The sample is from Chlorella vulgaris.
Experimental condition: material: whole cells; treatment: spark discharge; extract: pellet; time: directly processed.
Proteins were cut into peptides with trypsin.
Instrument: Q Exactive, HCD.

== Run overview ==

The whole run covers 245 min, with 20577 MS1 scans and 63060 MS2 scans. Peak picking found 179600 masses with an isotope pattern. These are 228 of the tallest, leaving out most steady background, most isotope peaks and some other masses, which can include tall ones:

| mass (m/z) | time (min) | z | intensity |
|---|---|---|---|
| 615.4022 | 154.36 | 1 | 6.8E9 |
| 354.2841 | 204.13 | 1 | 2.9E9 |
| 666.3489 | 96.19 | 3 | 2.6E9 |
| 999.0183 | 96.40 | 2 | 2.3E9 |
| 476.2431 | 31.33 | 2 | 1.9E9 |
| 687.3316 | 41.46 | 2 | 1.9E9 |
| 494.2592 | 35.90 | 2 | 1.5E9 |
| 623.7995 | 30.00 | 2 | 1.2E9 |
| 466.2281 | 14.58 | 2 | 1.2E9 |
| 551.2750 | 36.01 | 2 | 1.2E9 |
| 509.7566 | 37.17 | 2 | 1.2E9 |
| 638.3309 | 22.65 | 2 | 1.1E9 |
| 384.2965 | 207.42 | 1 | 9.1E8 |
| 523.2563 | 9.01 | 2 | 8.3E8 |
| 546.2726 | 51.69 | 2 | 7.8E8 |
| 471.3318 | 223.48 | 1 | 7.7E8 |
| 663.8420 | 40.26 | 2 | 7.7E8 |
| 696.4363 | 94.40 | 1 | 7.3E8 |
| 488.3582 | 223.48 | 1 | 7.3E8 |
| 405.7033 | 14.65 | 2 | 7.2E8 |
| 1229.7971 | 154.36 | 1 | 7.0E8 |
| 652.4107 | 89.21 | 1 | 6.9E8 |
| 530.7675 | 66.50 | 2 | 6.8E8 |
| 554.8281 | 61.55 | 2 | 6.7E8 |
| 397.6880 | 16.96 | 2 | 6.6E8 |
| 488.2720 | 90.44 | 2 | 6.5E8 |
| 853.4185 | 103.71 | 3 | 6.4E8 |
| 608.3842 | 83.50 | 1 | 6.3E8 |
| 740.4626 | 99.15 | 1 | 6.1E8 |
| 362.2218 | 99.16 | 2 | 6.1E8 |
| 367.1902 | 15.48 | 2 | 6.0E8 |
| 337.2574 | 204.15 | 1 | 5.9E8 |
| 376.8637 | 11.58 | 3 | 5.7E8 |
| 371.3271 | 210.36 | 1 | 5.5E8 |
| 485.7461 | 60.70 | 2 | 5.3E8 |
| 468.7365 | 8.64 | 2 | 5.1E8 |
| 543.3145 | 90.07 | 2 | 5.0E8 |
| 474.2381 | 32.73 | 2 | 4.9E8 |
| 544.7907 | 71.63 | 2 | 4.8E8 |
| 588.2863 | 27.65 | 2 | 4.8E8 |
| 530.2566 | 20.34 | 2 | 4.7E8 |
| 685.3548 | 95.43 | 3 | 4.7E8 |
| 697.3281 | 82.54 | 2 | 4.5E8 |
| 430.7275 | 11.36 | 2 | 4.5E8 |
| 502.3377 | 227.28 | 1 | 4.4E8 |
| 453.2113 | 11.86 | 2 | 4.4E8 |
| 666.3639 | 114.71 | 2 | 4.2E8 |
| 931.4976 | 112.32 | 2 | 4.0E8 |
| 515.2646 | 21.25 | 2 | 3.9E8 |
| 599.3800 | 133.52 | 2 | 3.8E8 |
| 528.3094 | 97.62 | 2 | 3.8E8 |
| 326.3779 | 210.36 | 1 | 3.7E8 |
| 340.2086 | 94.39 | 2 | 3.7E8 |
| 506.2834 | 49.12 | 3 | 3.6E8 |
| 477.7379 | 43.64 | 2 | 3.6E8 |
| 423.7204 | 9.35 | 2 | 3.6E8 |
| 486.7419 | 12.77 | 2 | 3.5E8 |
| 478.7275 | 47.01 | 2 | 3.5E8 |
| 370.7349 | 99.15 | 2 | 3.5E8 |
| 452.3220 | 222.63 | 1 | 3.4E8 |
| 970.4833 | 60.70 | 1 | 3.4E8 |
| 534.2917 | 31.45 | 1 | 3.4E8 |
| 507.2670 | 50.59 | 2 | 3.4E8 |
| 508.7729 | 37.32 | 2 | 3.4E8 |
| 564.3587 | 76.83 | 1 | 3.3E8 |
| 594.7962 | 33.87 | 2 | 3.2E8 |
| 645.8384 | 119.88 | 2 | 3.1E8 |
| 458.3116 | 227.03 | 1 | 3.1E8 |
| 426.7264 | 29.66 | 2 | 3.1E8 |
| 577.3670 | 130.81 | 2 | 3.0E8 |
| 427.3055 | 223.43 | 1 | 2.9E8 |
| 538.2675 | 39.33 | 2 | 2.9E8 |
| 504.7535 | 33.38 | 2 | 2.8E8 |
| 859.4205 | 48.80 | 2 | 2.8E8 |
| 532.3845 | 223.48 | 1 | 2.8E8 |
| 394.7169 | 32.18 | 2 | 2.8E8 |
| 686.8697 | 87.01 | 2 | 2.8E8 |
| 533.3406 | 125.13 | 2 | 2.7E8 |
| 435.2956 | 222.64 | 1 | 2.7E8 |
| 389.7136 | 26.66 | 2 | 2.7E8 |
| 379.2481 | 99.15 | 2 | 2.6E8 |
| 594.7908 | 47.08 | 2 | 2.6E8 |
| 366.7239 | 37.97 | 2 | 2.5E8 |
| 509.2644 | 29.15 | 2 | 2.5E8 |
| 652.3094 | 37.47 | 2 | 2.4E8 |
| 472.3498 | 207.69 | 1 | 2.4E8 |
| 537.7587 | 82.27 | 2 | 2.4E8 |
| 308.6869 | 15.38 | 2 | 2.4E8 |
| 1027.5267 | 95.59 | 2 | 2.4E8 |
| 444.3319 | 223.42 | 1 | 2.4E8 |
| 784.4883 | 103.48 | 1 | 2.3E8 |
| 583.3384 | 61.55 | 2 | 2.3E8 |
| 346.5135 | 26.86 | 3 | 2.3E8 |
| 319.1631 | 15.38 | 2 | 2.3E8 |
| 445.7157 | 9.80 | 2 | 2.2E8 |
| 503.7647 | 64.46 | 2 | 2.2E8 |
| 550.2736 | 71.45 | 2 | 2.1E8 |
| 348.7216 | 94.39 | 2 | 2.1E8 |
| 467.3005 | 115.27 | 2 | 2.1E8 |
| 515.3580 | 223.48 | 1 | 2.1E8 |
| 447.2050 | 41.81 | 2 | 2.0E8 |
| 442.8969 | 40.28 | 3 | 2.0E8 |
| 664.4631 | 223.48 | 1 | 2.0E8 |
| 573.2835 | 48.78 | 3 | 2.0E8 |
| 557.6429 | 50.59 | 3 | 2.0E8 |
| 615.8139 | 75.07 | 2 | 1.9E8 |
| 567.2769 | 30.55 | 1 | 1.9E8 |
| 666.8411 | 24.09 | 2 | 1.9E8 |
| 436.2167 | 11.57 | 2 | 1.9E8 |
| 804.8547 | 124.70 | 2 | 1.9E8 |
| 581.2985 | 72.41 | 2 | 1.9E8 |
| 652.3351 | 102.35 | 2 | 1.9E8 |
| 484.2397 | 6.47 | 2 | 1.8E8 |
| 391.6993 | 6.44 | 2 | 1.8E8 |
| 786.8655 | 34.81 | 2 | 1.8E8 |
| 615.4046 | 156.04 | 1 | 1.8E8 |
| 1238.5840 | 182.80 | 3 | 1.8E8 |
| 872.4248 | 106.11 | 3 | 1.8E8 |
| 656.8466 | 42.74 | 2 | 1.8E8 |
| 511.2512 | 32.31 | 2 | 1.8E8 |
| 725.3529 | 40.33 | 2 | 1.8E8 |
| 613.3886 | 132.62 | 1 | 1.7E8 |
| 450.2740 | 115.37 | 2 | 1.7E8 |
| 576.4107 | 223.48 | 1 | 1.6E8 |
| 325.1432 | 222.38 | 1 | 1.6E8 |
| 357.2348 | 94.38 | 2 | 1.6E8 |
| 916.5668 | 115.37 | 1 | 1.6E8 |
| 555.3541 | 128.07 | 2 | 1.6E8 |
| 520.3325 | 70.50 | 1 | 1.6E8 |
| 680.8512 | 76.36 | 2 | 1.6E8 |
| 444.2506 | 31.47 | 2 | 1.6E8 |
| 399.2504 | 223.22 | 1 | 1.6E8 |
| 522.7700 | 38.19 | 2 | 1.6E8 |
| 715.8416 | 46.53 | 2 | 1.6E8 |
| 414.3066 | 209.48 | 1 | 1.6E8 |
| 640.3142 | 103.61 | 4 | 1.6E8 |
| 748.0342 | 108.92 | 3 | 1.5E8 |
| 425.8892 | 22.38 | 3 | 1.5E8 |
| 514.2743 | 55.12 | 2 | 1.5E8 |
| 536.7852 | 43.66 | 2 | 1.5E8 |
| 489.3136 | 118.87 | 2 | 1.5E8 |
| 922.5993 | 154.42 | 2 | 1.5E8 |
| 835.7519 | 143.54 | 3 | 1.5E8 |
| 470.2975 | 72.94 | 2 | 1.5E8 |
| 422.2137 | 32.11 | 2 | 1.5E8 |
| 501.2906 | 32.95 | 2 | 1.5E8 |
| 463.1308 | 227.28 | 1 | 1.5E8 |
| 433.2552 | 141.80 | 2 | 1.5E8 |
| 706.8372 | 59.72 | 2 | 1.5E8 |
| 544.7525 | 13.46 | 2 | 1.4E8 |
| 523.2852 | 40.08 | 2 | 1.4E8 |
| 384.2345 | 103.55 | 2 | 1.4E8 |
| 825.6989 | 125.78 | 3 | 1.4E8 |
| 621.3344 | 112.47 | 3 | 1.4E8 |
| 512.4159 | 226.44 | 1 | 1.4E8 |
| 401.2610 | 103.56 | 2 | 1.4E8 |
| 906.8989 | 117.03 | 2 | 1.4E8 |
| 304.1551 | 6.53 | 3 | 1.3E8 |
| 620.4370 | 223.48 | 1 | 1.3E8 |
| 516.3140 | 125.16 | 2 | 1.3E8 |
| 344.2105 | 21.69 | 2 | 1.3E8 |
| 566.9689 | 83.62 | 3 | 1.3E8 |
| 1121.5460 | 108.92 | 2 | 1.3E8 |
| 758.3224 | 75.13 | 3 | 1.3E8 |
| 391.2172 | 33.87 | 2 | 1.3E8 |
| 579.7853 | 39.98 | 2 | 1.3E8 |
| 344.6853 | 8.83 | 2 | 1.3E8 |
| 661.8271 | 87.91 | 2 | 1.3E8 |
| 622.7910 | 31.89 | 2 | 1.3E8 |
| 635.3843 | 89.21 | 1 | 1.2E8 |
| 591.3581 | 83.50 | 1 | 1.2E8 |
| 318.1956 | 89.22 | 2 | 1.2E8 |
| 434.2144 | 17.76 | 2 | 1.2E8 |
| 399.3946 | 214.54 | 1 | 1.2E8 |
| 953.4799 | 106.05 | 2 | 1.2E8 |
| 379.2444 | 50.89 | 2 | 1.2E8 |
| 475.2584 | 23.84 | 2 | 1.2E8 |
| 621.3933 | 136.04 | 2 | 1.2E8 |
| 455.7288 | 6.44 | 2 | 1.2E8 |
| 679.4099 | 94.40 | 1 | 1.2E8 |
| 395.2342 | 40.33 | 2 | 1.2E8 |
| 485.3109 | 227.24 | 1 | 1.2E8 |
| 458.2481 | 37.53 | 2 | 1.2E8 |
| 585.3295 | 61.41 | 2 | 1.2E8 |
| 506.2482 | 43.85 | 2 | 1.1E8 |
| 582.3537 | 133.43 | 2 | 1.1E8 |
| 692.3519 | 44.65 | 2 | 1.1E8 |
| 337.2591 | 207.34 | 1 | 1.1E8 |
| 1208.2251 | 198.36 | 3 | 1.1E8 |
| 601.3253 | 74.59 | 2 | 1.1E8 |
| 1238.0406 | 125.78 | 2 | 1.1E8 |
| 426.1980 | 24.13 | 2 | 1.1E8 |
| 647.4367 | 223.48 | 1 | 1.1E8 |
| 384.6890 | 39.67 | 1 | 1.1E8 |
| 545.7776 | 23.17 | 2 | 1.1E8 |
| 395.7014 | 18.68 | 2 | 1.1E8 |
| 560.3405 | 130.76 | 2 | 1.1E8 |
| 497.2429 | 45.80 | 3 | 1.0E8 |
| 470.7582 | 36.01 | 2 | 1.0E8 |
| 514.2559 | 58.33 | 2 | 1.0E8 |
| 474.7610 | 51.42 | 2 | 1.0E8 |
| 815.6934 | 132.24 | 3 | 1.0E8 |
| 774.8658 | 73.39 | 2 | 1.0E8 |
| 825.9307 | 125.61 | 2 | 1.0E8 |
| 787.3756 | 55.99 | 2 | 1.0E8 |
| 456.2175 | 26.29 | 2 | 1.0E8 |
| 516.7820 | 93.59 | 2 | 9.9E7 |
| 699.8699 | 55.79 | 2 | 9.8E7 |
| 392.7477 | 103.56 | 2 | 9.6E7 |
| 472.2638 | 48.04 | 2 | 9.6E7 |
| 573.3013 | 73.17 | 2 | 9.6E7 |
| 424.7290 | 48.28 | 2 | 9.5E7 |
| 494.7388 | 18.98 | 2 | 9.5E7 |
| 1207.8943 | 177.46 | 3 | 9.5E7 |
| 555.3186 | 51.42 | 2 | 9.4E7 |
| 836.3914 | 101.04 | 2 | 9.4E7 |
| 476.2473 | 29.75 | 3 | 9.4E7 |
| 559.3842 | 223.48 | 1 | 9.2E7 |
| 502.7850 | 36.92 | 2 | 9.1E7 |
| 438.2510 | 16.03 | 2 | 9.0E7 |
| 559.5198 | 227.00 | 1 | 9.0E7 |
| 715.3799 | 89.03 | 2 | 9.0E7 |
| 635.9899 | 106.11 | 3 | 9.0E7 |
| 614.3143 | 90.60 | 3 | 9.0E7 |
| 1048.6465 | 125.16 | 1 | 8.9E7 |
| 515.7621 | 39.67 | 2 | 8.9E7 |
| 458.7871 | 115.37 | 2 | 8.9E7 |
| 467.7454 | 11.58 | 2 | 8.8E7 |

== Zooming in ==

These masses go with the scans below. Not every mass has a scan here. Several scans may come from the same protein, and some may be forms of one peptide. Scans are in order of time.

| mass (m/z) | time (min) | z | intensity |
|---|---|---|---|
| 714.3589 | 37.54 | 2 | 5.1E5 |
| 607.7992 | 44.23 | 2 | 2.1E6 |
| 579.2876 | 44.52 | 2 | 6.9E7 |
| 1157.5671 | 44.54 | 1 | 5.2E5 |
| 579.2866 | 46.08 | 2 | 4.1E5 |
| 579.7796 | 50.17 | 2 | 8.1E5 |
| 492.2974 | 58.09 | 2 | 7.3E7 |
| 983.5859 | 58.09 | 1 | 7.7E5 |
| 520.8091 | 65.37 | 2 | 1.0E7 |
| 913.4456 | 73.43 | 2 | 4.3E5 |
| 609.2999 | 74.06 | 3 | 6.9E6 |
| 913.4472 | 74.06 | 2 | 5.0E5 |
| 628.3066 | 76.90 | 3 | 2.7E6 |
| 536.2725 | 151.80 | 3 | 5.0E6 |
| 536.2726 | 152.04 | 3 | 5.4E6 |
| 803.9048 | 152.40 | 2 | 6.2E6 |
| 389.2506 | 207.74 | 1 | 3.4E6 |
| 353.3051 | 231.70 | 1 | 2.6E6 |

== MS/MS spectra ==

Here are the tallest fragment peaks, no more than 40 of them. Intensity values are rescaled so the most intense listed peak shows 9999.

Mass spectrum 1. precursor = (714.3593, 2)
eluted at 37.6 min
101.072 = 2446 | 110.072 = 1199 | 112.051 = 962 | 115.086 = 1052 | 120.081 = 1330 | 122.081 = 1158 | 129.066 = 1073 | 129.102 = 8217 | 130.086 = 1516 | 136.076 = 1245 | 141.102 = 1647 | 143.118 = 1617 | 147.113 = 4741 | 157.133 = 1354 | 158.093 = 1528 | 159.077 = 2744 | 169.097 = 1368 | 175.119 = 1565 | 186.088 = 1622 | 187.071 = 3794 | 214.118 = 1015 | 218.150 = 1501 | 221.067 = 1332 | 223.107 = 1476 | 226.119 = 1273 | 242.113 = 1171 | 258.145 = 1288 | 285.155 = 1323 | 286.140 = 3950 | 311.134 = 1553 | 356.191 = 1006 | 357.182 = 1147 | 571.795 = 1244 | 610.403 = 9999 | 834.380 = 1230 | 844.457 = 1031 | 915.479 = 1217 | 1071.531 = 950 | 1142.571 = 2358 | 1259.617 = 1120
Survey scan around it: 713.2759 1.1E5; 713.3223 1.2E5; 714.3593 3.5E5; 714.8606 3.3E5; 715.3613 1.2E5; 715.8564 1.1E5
Fragment assignments: 147.113 [y1] | 218.150 [y2] | 844.457 [y10] | 1259.617 [y15] | 169.097 [b2] | 226.119 [b3] | 129.102 [y1-H2O] | 130.086 [y1-NH3] | 141.102 [a2]
Candidates:
1. APGSAEAAAAGEGAVAK	0.85
2. anything else	0.15
From: RRM domain-containing protein (D9Q98_008674, A0A9D4YUB7)

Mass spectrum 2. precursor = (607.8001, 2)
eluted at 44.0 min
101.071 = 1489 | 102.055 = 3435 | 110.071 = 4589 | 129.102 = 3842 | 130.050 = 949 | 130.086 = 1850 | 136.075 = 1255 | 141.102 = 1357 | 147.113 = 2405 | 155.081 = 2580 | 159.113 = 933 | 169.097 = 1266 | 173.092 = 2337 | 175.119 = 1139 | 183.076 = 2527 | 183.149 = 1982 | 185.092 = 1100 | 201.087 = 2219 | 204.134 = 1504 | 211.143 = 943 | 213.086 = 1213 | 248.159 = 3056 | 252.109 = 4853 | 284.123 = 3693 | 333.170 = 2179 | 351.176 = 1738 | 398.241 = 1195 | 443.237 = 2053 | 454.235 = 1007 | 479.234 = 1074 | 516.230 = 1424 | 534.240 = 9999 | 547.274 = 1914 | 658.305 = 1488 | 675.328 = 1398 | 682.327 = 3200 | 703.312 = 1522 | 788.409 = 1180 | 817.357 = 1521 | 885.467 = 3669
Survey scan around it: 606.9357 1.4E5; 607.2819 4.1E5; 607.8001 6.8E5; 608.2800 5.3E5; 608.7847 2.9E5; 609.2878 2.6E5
Fragment assignments: 147.113 [y1] | 547.274 [y4] | 675.328 [y5] | 788.409 [y6] | 885.467 [y7] | 443.237 [y7²⁺] | 201.087 [b2] | 129.102 [y1-H2O] | 130.086 [y1-NH3] | 658.305 [y5-NH3] | 183.076 [b2-H2O] | 102.055 [a1] | 173.092 [a2] | 101.071 [immonium Q]
Candidates:
1. EAEPLQDVE[Carbamidomethyl]K	0.65
2. EAEPLQD[Carbamidomethyl]VEK	0.10
3. anything else	0.25
Too few site-determining ions to place the modification firmly.
From: Uncharacterized protein (D9Q98_006104, A0A9D4TWX3), if the peptide is right

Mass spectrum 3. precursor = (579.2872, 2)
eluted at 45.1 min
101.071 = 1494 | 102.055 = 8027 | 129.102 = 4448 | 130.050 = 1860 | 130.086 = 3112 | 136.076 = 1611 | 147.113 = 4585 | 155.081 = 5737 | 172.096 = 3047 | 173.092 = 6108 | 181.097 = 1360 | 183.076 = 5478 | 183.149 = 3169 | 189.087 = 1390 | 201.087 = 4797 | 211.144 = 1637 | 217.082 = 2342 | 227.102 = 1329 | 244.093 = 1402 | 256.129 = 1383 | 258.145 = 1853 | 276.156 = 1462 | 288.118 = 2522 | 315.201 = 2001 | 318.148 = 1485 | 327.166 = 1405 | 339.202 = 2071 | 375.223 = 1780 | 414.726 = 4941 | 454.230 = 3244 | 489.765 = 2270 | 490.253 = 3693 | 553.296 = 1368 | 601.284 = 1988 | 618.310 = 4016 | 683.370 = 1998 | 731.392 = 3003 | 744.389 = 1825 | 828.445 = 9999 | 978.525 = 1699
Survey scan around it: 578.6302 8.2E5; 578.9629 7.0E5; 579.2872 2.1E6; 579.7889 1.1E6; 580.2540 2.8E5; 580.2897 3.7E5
Fragment assignments: 147.113 [y1] | 276.156 [y2] | 375.223 [y3] | 490.253 [y4] | 618.310 [y5] | 731.392 [y6] | 828.445 [y7] | 414.726 [y7²⁺] | 201.087 [b2] | 129.102 [y1-H2O] | 130.086 [y1-NH3] | 258.145 [y2-H2O] | 601.284 [y5-NH3] | 183.076 [b2-H2O] | 102.055 [a1] | 173.092 [a2] | 183.149 [PL-CO internal] | 211.144 [PL internal] | 227.102 [EP internal] | 244.093 [QD internal] | 339.202 [PLQ internal] | 454.230 [PLQD internal] | 553.296 [PLQDV internal] | 101.071 [immonium Q]
Candidates:
1. EAEPLQDVEK	0.99
From: Uncharacterized protein (D9Q98_006104, A0A9D4TWX3)

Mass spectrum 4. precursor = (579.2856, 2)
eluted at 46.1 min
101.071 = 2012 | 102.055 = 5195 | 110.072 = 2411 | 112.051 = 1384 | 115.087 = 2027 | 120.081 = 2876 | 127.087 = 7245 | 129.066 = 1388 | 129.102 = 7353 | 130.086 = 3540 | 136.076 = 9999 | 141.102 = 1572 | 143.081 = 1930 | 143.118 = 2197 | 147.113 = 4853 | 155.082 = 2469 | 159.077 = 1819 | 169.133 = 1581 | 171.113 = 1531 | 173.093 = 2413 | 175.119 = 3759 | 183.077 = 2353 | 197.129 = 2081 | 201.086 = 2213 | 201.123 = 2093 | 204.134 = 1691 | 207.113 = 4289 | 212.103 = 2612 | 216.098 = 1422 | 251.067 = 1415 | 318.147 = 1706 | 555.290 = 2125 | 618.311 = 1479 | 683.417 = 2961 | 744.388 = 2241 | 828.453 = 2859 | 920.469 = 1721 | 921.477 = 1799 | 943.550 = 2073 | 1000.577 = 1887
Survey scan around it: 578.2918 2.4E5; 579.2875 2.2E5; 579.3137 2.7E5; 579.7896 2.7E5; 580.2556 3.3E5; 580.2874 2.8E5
The same precursor as scan 3. Shared peaks include that scan's b2, y1, y5 and y7.
Fragment assignments: 147.113 [y1] | 618.311 [y5] | 828.453 [y7] | 201.086 [b2] | 129.102 [y1-H2O] | 130.086 [y1-NH3] | 183.077 [b2-H2O] | 102.055 [a1] | 173.093 [a2] | 101.071 [immonium Q]
Candidates:
1. EAEPLQDVEK	0.90
From: Uncharacterized protein (D9Q98_006104, A0A9D4TWX3)

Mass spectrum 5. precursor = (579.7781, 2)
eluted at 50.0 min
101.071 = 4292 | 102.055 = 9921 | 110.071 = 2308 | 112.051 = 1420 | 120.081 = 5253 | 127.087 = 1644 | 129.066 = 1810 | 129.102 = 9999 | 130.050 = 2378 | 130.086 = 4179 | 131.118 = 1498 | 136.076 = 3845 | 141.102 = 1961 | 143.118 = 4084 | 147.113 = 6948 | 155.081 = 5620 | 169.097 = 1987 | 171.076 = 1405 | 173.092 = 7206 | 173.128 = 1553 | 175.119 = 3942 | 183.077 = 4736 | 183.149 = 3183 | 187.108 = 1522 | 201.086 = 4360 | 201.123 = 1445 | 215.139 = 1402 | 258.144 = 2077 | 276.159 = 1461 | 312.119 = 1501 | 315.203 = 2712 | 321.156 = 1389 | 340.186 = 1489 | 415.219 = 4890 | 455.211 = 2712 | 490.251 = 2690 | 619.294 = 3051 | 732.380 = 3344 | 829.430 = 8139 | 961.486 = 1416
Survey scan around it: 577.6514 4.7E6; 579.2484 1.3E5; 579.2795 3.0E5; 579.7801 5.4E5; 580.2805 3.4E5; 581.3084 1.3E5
Relative to scan 3, this peptide measures about 0.98 Da heavier. Shared peaks include scan 3's b2, y1, y2 and y4. Moved by the same mass, divided by the ion's charge: that scan's y5 to 619.294, y6 to 732.380, y7 to 829.430, y7²⁺ to 415.219.
Fragment assignments: 147.113 [y1] | 276.159 [y2] | 490.251 [y4] | 619.294 [y5] | 732.380 [y6] | 829.430 [y7] | 415.219 [y7²⁺] | 201.086 [b2] | 129.102 [y1-H2O] | 130.086 [y1-NH3] | 258.144 [y2-H2O] | 183.077 [b2-H2O] | 312.119 [b3-H2O] | 102.055 [a1] | 173.092 [a2] | 340.186 [EPL internal] | 455.211 [PLQ[Deamidated]D internal]
Candidates:
1. EAEPLQ[Deamidated]DVEK	0.99
From: Uncharacterized protein (D9Q98_006104, A0A9D4TWX3)

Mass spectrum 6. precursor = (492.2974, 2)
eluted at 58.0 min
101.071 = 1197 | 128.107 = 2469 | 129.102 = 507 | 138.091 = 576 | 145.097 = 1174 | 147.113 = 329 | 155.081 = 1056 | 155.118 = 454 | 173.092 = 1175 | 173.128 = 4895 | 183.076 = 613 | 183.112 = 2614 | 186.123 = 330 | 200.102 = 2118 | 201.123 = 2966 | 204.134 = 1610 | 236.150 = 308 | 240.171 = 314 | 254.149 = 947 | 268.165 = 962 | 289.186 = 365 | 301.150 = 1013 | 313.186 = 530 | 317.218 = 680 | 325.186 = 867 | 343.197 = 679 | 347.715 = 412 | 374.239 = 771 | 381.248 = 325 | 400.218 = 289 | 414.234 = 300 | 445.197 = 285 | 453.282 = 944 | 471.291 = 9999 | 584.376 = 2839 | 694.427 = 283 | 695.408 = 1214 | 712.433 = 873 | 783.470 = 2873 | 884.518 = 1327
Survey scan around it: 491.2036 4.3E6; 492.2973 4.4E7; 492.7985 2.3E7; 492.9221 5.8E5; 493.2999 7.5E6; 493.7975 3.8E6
Fragment assignments: 147.113 [y1] | 204.134 [y2] | 317.218 [y3] | 374.239 [y4] | 471.291 [y5] | 236.150 [y5²⁺] | 584.376 [y6] | 712.433 [y7] | 783.470 [y8] | 884.518 [y9] | 201.123 [b2] | 400.218 [b4] | 129.102 [y1-H2O] | 186.123 [y2-H2O] | 695.408 [y7-NH3] | 183.112 [b2-H2O] | 254.149 [b3-H2O] | 173.128 [a2] | 145.097 [TA-CO internal] | 155.081 [PG internal] | 173.092 [TA internal] | 200.102 [AQ internal] | 268.165 [LPG internal] | 301.150 [TAQ internal] | 313.186 [AQL internal] | 325.186 [PGLG internal] | 381.248 [LPGL internal] | 414.234 [TAQL internal] | 101.071 [immonium Q]
Candidates:
1. VTAQLPGLGK	0.99
From: Uncharacterized protein (D9Q98_006104, A0A9D4TWX3)

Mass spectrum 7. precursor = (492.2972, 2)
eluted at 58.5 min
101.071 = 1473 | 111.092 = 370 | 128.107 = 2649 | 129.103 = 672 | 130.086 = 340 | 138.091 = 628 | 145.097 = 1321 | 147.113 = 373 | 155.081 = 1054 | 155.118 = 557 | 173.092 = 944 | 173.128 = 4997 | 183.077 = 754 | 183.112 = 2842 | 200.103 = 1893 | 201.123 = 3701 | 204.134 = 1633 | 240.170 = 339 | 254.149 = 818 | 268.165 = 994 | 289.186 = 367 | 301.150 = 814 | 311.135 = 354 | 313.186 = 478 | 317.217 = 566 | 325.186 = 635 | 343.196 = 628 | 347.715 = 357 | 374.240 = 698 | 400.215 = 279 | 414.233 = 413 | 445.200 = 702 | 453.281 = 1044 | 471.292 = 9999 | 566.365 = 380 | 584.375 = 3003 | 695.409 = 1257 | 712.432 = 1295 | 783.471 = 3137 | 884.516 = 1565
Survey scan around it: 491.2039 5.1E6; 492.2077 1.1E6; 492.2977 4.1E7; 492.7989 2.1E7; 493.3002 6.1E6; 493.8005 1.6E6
Same precursor as scan 6. Recurring here: scan 6's y2, y3, y4, y5, y6, y7, y8 and y9.
Fragment assignments: 147.113 [y1] | 204.134 [y2] | 317.217 [y3] | 374.240 [y4] | 471.292 [y5] | 584.375 [y6] | 712.432 [y7] | 783.471 [y8] | 884.516 [y9] | 201.123 [b2] | 400.215 [b4] | 129.103 [y1-H2O] | 130.086 [y1-NH3] | 695.409 [y7-NH3] | 183.112 [b2-H2O] | 254.149 [b3-H2O] | 173.128 [a2] | 145.097 [TA-CO internal] | 155.081 [PG internal] | 173.092 [TA internal] | 200.103 [AQ internal] | 268.165 [LPG internal] | 301.150 [TAQ internal] | 313.186 [AQL internal] | 325.186 [PGLG internal] | 414.233 [TAQL internal] | 101.071 [immonium Q]
Candidates:
1. VTAQLPGLGK	0.99
From: Uncharacterized protein (D9Q98_006104, A0A9D4TWX3)

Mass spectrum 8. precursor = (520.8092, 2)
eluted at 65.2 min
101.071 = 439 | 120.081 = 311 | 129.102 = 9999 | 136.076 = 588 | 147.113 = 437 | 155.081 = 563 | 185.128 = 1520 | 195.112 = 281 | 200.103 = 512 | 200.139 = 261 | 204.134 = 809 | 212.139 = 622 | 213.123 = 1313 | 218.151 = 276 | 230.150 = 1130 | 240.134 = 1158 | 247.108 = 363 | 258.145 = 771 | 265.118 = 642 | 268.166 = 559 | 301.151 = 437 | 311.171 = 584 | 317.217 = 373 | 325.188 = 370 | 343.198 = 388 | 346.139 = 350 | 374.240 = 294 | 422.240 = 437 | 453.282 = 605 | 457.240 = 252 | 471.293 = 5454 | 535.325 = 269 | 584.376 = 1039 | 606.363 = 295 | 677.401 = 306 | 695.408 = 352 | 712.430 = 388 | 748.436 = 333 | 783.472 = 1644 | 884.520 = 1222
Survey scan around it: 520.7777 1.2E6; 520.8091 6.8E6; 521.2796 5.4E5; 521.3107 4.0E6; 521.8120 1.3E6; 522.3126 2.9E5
Relative to scan 6, the neutral mass is about 57.02 Da heavier. The peaks in common include scan 6's y2, y3, y4, y5, y6, y7, y8 and y9. Shifted by that mass: scan 6's b2 to 258.145, b4 to 457.240.
Fragment assignments: 147.113 [y1] | 204.134 [y2] | 317.217 [y3] | 374.240 [y4] | 471.293 [y5] | 584.376 [y6] | 712.430 [y7] | 783.472 [y8] | 884.520 [y9] | 258.145 [b2] | 457.240 [b4] | 695.408 [y7-NH3] | 240.134 [b2-H2O] | 311.171 [b3-H2O] | 129.102 [a1] | 230.150 [a2] | 155.081 [PG internal] | 200.103 [AQ internal] | 268.166 [LPG internal] | 301.151 [TAQ internal] | 325.188 [PGLG internal] | 101.071 [immonium Q]
Candidates:
1. [Carbamidomethyl]-VTAQLPGLGK	0.85
2. anything else	0.15
From: Uncharacterized protein (D9Q98_006104, A0A9D4TWX3)

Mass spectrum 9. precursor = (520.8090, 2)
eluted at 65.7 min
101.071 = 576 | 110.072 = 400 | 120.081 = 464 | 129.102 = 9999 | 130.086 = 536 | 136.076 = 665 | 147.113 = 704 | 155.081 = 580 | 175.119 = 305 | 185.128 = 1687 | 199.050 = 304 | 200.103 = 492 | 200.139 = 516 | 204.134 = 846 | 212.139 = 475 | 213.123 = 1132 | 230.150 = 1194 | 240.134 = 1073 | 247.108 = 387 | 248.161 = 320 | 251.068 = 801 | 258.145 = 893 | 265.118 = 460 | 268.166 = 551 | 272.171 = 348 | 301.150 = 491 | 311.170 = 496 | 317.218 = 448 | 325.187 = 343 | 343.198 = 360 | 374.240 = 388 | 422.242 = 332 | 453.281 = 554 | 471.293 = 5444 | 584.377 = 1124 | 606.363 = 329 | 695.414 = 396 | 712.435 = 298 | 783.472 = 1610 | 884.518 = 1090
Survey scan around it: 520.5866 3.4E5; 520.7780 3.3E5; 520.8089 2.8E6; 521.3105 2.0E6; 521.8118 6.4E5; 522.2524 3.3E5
Same precursor as scan 8. Shared peaks include that scan's y2, y3, y4, y5, y6, y7, y8 and y9.
Fragment assignments: 147.113 [y1] | 204.134 [y2] | 317.218 [y3] | 374.240 [y4] | 471.293 [y5] | 584.377 [y6] | 712.435 [y7] | 783.472 [y8] | 884.518 [y9] | 258.145 [b2] | 130.086 [y1-NH3] | 695.414 [y7-NH3] | 240.134 [b2-H2O] | 311.170 [b3-H2O] | 129.102 [a1] | 230.150 [a2] | 155.081 [PG internal] | 200.103 [AQ internal] | 268.166 [LPG internal] | 301.150 [TAQ internal] | 325.187 [PGLG internal] | 101.071 [immonium Q]
Candidates:
1. [Carbamidomethyl]-VTAQLPGLGK	0.85
2. anything else	0.15
From: Uncharacterized protein (D9Q98_006104, A0A9D4TWX3)

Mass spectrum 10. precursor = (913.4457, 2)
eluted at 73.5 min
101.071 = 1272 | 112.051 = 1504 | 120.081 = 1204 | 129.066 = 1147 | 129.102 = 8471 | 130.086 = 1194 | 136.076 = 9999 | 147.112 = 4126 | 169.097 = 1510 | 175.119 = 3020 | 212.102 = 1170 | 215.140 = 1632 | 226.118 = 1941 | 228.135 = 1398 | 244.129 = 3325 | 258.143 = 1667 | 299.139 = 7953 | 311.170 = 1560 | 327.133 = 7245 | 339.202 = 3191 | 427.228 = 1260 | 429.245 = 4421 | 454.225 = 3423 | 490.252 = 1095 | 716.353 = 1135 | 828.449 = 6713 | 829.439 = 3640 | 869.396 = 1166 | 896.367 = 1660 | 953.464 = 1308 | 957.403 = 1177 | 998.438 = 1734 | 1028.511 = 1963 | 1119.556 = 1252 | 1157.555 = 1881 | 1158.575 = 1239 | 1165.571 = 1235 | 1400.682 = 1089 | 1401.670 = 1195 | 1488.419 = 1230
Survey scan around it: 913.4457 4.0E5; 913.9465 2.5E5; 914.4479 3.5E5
Relative to scan 3, the neutral mass is about 668.32 Da heavier. The peaks in common include scan 3's y1, y4 and y7. Moved by the same mass: scan 3's b2 to 869.396 (b7 here).
Fragment assignments: 147.112 [y1] | 490.252 [y4] | 828.449 [y7] | 1028.511 [y9] | 1157.555 [y10] | 1400.682 [y12] | 327.133 [b2] | 869.396 [b7] | 998.438 [b8] | 129.102 [y1-H2O] | 130.086 [y1-NH3] | 258.143 [y2-H2O] | 299.139 [a2] | 244.129 [DK internal] | 339.202 [PLQ internal] | 454.225 [PLQD internal] | 101.071 [immonium Q] | 136.076 [immonium Y]
Candidates:
1. YYVDKEAEPLQDVEK	0.99
From: Uncharacterized protein (D9Q98_006104, A0A9D4TWX3)

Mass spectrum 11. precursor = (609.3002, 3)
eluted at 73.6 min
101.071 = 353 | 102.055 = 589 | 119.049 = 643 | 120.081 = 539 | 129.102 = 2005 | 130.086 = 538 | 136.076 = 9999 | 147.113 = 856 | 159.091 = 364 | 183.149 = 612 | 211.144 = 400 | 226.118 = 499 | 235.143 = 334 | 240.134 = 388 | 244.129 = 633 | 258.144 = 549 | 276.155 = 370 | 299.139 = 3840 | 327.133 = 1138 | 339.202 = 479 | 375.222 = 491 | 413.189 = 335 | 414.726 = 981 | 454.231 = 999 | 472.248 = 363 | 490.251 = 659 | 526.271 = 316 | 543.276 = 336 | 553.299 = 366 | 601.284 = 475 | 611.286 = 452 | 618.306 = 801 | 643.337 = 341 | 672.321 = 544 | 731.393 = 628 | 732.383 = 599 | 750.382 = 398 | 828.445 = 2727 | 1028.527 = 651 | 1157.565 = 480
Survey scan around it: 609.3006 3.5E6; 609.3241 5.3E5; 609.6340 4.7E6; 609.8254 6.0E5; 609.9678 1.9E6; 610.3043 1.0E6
The same neutral mass as scan 10, at another charge and at about the same time. The peaks in common include that scan's b2, y1, y4, y7, y9 and y10.
Fragment assignments: 147.113 [y1] | 276.155 [y2] | 375.222 [y3] | 490.251 [y4] | 618.306 [y5] | 731.393 [y6] | 828.445 [y7] | 414.726 [y7²⁺] | 1028.527 [y9] | 1157.565 [y10] | 643.337 [y11²⁺] | 750.382 [y13²⁺] | 327.133 [b2] | 129.102 [y1-H2O] | 130.086 [y1-NH3] | 258.144 [y2-H2O] | 601.284 [y5-NH3] | 299.139 [a2] | 183.149 [PL-CO internal] | 211.144 [PL internal] | 244.129 [DK internal] | 339.202 [PLQ internal] | 454.231 [PLQD internal] | 553.299 [PLQDV internal] | 101.071 [immonium Q] | 102.055 [immonium E] | 136.076 [immonium Y]
Candidates:
1. YYVDKEAEPLQDVEK	0.99
From: Uncharacterized protein (D9Q98_006104, A0A9D4TWX3)

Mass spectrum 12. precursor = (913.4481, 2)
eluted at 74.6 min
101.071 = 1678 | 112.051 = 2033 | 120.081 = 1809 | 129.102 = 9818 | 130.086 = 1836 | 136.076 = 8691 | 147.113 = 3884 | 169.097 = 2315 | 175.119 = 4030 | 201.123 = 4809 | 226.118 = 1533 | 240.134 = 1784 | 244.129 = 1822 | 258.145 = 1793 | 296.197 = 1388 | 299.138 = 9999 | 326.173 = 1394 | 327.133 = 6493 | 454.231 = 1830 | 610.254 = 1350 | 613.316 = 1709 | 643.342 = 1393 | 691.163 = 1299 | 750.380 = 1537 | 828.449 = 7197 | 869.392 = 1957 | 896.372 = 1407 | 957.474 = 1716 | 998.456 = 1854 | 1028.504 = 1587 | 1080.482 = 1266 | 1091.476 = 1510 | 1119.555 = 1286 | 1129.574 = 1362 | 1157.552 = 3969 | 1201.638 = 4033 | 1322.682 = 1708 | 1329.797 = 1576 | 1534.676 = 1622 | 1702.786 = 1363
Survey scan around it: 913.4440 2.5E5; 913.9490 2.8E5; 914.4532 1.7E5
The same neutral mass as scan 11, at another charge. Recurring here: scan 11's b2, y1, y7, y10, y11²⁺ and y13²⁺.
Fragment assignments: 147.113 [y1] | 828.449 [y7] | 957.474 [y8] | 1157.552 [y10] | 643.342 [y11²⁺] | 750.380 [y13²⁺] | 327.133 [b2] | 869.392 [b7] | 998.456 [b8] | 129.102 [y1-H2O] | 130.086 [y1-NH3] | 258.145 [y2-H2O] | 299.138 [a2] | 244.129 [DK internal] | 454.231 [PLQD internal] | 101.071 [immonium Q] | 136.076 [immonium Y]
Candidates:
1. YYVDKEAEPLQDVEK	0.90
From: Uncharacterized protein (D9Q98_006104, A0A9D4TWX3)

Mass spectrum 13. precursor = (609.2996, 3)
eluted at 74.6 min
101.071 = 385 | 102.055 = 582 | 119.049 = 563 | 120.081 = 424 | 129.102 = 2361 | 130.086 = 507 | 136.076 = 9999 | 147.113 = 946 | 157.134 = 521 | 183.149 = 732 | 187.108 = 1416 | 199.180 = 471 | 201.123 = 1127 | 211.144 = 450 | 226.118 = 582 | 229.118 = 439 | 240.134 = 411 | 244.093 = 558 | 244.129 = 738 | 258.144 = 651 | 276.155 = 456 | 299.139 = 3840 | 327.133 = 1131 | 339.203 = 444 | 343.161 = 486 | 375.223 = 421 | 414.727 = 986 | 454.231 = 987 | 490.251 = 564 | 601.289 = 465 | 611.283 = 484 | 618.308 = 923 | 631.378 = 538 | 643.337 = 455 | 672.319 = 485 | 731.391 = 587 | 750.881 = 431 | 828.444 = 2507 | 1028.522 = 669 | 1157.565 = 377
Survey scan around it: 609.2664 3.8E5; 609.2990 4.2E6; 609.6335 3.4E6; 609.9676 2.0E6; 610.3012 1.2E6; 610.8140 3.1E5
Same neutral mass as scan 10, in a different charge state. Recurring here: that scan's b2, y1, y4, y7, y9 and y10.
Fragment assignments: 147.113 [y1] | 276.155 [y2] | 375.223 [y3] | 490.251 [y4] | 618.308 [y5] | 731.391 [y6] | 828.444 [y7] | 414.727 [y7²⁺] | 1028.522 [y9] | 1157.565 [y10] | 643.337 [y11²⁺] | 327.133 [b2] | 129.102 [y1-H2O] | 130.086 [y1-NH3] | 258.144 [y2-H2O] | 299.139 [a2] | 183.149 [PL-CO internal] | 201.123 [VE-CO internal] | 211.144 [PL internal] | 229.118 [VE internal] | 244.093 [QD internal] | 244.129 [DK internal] | 339.203 [PLQ internal] | 343.161 [QDV internal] | 454.231 [PLQD internal] | 101.071 [immonium Q] | 102.055 [immonium E] | 136.076 [immonium Y]
Candidates:
1. YYVDKEAEPLQDVEK	0.99
From: Uncharacterized protein (D9Q98_006104, A0A9D4TWX3)

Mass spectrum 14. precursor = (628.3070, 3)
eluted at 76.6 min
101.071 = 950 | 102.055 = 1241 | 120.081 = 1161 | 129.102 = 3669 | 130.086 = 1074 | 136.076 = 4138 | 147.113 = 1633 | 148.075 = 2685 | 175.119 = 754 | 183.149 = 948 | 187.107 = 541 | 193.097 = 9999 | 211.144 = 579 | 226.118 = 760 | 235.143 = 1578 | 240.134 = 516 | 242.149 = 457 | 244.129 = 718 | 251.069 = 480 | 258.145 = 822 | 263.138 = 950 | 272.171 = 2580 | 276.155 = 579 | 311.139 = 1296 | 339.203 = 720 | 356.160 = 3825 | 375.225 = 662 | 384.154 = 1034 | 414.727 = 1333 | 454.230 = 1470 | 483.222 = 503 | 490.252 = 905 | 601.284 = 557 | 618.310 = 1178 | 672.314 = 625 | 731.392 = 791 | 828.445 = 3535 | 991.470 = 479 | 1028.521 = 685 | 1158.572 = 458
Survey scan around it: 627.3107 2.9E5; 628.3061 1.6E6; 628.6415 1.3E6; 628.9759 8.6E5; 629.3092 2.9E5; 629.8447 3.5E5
Relative to scan 12, this peptide measures about 57.02 Da heavier. Recurring here: scan 12's y1 and y7. Shifted by that mass: scan 12's b2 to 384.154.
Fragment assignments: 147.113 [y1] | 276.155 [y2] | 375.225 [y3] | 490.252 [y4] | 618.310 [y5] | 731.392 [y6] | 828.445 [y7] | 414.727 [y7²⁺] | 1028.521 [y9] | 384.154 [b2] | 483.222 [b3] | 129.102 [y1-H2O] | 130.086 [y1-NH3] | 258.145 [y2-H2O] | 601.284 [y5-NH3] | 193.097 [a1] | 356.160 [a2] | 183.149 [PL-CO internal] | 211.144 [PL internal] | 235.143 [YV-CO internal] | 242.149 [LQ internal] | 244.129 [DK internal] | 263.138 [YV internal] | 339.203 [PLQ internal] | 454.230 [PLQD internal] | 101.071 [immonium Q] | 102.055 [immonium E] | 136.076 [immonium Y]
Candidates:
1. [Carbamidomethyl]-YYVDKEAEPLQDVEK	0.75
2. anything else	0.25
From: Uncharacterized protein (D9Q98_006104, A0A9D4TWX3), if the peptide is right

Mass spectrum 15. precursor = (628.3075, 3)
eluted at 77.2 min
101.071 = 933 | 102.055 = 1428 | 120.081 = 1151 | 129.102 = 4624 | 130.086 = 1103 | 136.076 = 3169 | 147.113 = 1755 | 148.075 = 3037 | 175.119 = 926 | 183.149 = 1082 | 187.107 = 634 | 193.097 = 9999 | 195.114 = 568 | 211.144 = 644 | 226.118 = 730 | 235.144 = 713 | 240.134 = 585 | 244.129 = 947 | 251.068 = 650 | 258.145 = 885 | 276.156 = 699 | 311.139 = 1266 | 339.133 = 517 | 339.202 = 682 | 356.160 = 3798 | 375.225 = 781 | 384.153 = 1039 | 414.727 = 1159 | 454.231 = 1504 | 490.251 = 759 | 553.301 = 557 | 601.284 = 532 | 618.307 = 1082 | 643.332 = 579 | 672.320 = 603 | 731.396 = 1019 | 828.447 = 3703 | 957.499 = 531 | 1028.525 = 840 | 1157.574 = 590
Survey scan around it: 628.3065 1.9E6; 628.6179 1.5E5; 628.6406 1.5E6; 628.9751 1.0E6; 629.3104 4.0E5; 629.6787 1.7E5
Relative to scan 12, this peptide measures about 57.02 Da heavier. Recurring here: scan 12's y1, y7, y10 and y11²⁺. Moved by the same mass: that scan's b2 to 384.153.
Fragment assignments: 147.113 [y1] | 276.156 [y2] | 375.225 [y3] | 490.251 [y4] | 618.307 [y5] | 731.396 [y6] | 828.447 [y7] | 414.727 [y7²⁺] | 957.499 [y8] | 1028.525 [y9] | 1157.574 [y10] | 643.332 [y11²⁺] | 384.153 [b2] | 129.102 [y1-H2O] | 130.086 [y1-NH3] | 258.145 [y2-H2O] | 601.284 [y5-NH3] | 193.097 [a1] | 356.160 [a2] | 183.149 [PL-CO internal] | 211.144 [PL internal] | 244.129 [DK internal] | 339.202 [PLQ internal] | 454.231 [PLQD internal] | 553.301 [PLQDV internal] | 101.071 [immonium Q] | 102.055 [immonium E] | 136.076 [immonium Y]
Candidates:
1. [Carbamidomethyl]-YYVDKEAEPLQDVEK	0.75
2. anything else	0.25
From: Uncharacterized protein (D9Q98_006104, A0A9D4TWX3), if the peptide is right

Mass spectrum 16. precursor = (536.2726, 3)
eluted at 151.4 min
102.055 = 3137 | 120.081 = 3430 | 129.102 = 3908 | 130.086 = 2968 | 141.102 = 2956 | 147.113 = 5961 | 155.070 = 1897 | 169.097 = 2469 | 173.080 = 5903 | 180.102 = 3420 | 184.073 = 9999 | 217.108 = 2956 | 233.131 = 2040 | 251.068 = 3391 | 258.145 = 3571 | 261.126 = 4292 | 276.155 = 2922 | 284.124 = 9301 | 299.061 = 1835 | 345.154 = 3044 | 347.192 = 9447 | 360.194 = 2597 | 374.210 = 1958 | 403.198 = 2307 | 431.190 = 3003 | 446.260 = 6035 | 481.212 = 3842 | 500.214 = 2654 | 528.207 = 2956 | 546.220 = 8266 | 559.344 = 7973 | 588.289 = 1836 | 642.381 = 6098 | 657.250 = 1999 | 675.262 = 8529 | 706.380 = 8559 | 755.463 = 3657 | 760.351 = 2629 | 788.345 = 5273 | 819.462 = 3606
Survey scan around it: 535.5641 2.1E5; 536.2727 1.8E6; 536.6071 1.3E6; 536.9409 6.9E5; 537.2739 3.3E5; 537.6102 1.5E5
Fragment assignments: 147.113 [y1] | 276.155 [y2] | 347.192 [y3] | 446.260 [y4] | 559.344 [y5] | 706.380 [y6] | 819.462 [y7] | 169.097 [b2] | 284.124 [b3] | 431.190 [b4] | 546.220 [b5] | 675.262 [b6] | 788.345 [b7] | 129.102 [y1-H2O] | 130.086 [y1-NH3] | 258.145 [y2-H2O] | 642.381 [y6-CH4SO] | 755.463 [y7-CH4SO] | 528.207 [b5-H2O] | 657.250 [b6-H2O] | 141.102 [a2] | 403.198 [a4] | 760.351 [a7] | 233.131 [LM[Oxidation]-CO internal] | 261.126 [LM[Oxidation] internal] | 360.194 [M[Oxidation]LV internal] | 374.210 [LLM[Oxidation] internal] | 102.055 [immonium E] | 120.081 [immonium F]
Candidates:
1. PADFDELLM[Oxidation]LVAEK	0.99
From: Uncharacterized protein (D9Q98_006104, A0A9D4TWX3)

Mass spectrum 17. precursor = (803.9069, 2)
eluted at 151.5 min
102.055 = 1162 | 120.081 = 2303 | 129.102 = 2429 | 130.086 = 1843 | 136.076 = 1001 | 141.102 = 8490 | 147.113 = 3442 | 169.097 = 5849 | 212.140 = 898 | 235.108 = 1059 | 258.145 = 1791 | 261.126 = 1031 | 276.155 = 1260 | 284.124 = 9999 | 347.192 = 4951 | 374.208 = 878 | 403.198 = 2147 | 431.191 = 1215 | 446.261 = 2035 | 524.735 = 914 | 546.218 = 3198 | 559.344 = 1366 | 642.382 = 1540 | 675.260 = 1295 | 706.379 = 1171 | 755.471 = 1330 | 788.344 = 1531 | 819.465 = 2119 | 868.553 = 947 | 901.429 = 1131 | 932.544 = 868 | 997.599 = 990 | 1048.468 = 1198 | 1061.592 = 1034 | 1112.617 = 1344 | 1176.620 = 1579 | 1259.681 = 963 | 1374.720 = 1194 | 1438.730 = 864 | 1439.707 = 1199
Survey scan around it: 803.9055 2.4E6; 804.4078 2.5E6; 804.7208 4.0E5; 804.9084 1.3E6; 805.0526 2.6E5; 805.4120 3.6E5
The same neutral mass as scan 16, in a different charge state and at about the same time. Shared peaks include scan 16's b7, y1, y2, y3, y4, y5, y6 and y7.
Fragment assignments: 147.113 [y1] | 276.155 [y2] | 347.192 [y3] | 446.261 [y4] | 559.344 [y5] | 706.379 [y6] | 819.465 [y7] | 932.544 [y8] | 1061.592 [y9] | 1176.620 [y10] | 169.097 [b2] | 284.124 [b3] | 431.191 [b4] | 546.218 [b5] | 675.260 [b6] | 788.344 [b7] | 901.429 [b8] | 1048.468 [b9] | 129.102 [y1-H2O] | 130.086 [y1-NH3] | 258.145 [y2-H2O] | 642.382 [y6-CH4SO] | 868.553 [y8-CH4SO] | 1112.617 [y10-CH4SO] | 1259.681 [y11-CH4SO] | 1374.720 [y12-CH4SO] | 141.102 [a2] | 403.198 [a4] | 261.126 [LM[Oxidation] internal] | 374.208 [LLM[Oxidation] internal] | 102.055 [immonium E] | 120.081 [immonium F]
Candidates:
1. PADFDELLM[Oxidation]LVAEK	0.99
From: Uncharacterized protein (D9Q98_006104, A0A9D4TWX3)

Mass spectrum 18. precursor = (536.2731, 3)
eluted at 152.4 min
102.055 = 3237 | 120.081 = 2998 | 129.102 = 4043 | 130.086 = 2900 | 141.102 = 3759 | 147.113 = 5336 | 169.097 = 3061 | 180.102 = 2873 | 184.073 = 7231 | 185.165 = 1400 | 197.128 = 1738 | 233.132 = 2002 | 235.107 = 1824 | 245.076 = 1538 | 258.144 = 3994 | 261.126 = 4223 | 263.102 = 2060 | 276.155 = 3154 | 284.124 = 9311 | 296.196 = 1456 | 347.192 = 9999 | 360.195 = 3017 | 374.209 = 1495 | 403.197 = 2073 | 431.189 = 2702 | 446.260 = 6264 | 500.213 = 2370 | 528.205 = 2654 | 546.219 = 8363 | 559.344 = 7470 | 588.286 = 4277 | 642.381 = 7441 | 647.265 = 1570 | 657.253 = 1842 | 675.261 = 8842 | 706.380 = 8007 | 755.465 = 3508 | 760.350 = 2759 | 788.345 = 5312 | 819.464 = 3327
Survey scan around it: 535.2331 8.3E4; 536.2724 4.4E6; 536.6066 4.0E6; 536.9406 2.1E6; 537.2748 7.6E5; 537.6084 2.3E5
The same precursor as scan 16. Recurring here: that scan's b7, y1, y2, y3, y4, y5, y6 and y7.
Fragment assignments: 147.113 [y1] | 276.155 [y2] | 347.192 [y3] | 446.260 [y4] | 559.344 [y5] | 706.380 [y6] | 819.464 [y7] | 169.097 [b2] | 284.124 [b3] | 431.189 [b4] | 546.219 [b5] | 675.261 [b6] | 788.345 [b7] | 129.102 [y1-H2O] | 130.086 [y1-NH3] | 258.144 [y2-H2O] | 642.381 [y6-CH4SO] | 755.465 [y7-CH4SO] | 528.205 [b5-H2O] | 657.253 [b6-H2O] | 141.102 [a2] | 403.197 [a4] | 647.265 [a6] | 760.350 [a7] | 233.132 [LM[Oxidation]-CO internal] | 235.107 [DF-CO internal] | 245.076 [DE internal] | 261.126 [LM[Oxidation] internal] | 263.102 [DF internal] | 360.195 [M[Oxidation]LV internal] | 374.209 [LLM[Oxidation] internal] | 102.055 [immonium E] | 120.081 [immonium F]
Candidates:
1. PADFDELLM[Oxidation]LVAEK	0.99
From: Uncharacterized protein (D9Q98_006104, A0A9D4TWX3)

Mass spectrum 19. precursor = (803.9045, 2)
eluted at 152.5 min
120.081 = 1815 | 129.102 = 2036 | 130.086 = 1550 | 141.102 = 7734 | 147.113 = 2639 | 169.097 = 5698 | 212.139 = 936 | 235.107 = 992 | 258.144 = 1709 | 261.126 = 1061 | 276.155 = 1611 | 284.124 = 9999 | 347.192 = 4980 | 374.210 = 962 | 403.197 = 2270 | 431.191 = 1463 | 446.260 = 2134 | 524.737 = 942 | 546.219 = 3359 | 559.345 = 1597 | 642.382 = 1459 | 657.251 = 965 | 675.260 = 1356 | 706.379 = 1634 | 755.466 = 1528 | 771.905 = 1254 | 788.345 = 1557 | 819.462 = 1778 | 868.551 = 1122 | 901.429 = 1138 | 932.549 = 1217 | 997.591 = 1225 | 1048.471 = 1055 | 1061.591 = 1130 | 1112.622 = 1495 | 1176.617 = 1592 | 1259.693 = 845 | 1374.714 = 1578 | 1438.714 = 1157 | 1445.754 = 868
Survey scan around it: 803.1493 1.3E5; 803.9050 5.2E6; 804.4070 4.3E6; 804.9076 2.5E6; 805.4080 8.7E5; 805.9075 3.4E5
Same neutral mass as scan 16, at another charge. Recurring here: scan 16's b7, y1, y2, y3, y4, y5, y6 and y7.
Fragment assignments: 147.113 [y1] | 276.155 [y2] | 347.192 [y3] | 446.260 [y4] | 559.345 [y5] | 706.379 [y6] | 819.462 [y7] | 932.549 [y8] | 1061.591 [y9] | 1176.617 [y10] | 1438.714 [y12] | 169.097 [b2] | 284.124 [b3] | 431.191 [b4] | 546.219 [b5] | 675.260 [b6] | 788.345 [b7] | 901.429 [b8] | 1048.471 [b9] | 129.102 [y1-H2O] | 130.086 [y1-NH3] | 258.144 [y2-H2O] | 642.382 [y6-CH4SO] | 755.466 [y7-CH4SO] | 868.551 [y8-CH4SO] | 997.591 [y9-CH4SO] | 1112.622 [y10-CH4SO] | 1259.693 [y11-CH4SO] | 1374.714 [y12-CH4SO] | 1445.754 [y13-CH4SO] | 657.251 [b6-H2O] | 141.102 [a2] | 403.197 [a4] | 771.905 [prec-CH4SO²⁺] | 261.126 [LM[Oxidation] internal] | 374.210 [LLM[Oxidation] internal] | 120.081 [immonium F]
Candidates:
1. PADFDELLM[Oxidation]LVAEK	0.99
From: Uncharacterized protein (D9Q98_006104, A0A9D4TWX3)

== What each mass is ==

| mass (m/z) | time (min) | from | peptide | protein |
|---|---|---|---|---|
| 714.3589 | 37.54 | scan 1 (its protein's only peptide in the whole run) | APGSAEAAAAGEGAVAK | RRM domain-containing protein (A0A9D4YUB7) (rests on one peptide) |
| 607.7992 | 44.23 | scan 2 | EAEPLQDVE[Carbamidomethyl]K (uncertain) | Uncharacterized protein (A0A9D4TWX3), if the peptide is right |
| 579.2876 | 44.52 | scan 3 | EAEPLQDVEK | Uncharacterized protein (A0A9D4TWX3) |
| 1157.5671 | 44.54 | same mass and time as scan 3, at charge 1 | EAEPLQDVEK | Uncharacterized protein (A0A9D4TWX3) |
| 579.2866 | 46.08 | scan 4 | EAEPLQDVEK | Uncharacterized protein (A0A9D4TWX3) |
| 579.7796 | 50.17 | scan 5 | EAEPLQ[Deamidated]DVEK | Uncharacterized protein (A0A9D4TWX3) |
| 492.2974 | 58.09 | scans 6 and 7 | VTAQLPGLGK | Uncharacterized protein (A0A9D4TWX3) |
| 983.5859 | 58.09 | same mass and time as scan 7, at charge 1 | VTAQLPGLGK | Uncharacterized protein (A0A9D4TWX3) |
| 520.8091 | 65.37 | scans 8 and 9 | [Carbamidomethyl]-VTAQLPGLGK | Uncharacterized protein (A0A9D4TWX3) |
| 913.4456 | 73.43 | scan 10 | YYVDKEAEPLQDVEK | Uncharacterized protein (A0A9D4TWX3) |
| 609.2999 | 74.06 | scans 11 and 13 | YYVDKEAEPLQDVEK | Uncharacterized protein (A0A9D4TWX3) |
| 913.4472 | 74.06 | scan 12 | YYVDKEAEPLQDVEK | Uncharacterized protein (A0A9D4TWX3) |
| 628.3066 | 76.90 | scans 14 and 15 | [Carbamidomethyl]-YYVDKEAEPLQDVEK (uncertain) | Uncharacterized protein (A0A9D4TWX3), if the peptide is right |
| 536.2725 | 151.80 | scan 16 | PADFDELLM[Oxidation]LVAEK | Uncharacterized protein (A0A9D4TWX3) |
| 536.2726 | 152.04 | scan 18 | PADFDELLM[Oxidation]LVAEK | Uncharacterized protein (A0A9D4TWX3) |
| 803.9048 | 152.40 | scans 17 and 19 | PADFDELLM[Oxidation]LVAEK | Uncharacterized protein (A0A9D4TWX3) |
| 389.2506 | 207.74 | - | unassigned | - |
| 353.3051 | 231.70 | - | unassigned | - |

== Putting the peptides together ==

- Scans 3, 4, 5, 6, 7, 8, 9, 10, 11, 12, 13, 16, 17, 18 and 19: 4 peptides of Uncharacterized protein (D9Q98_006104, A0A9D4TWX3). These scans cover residues 52-65, 121-135 and 140-149 of its 150 residues. Scans 2, 14 and 15 may belong here too.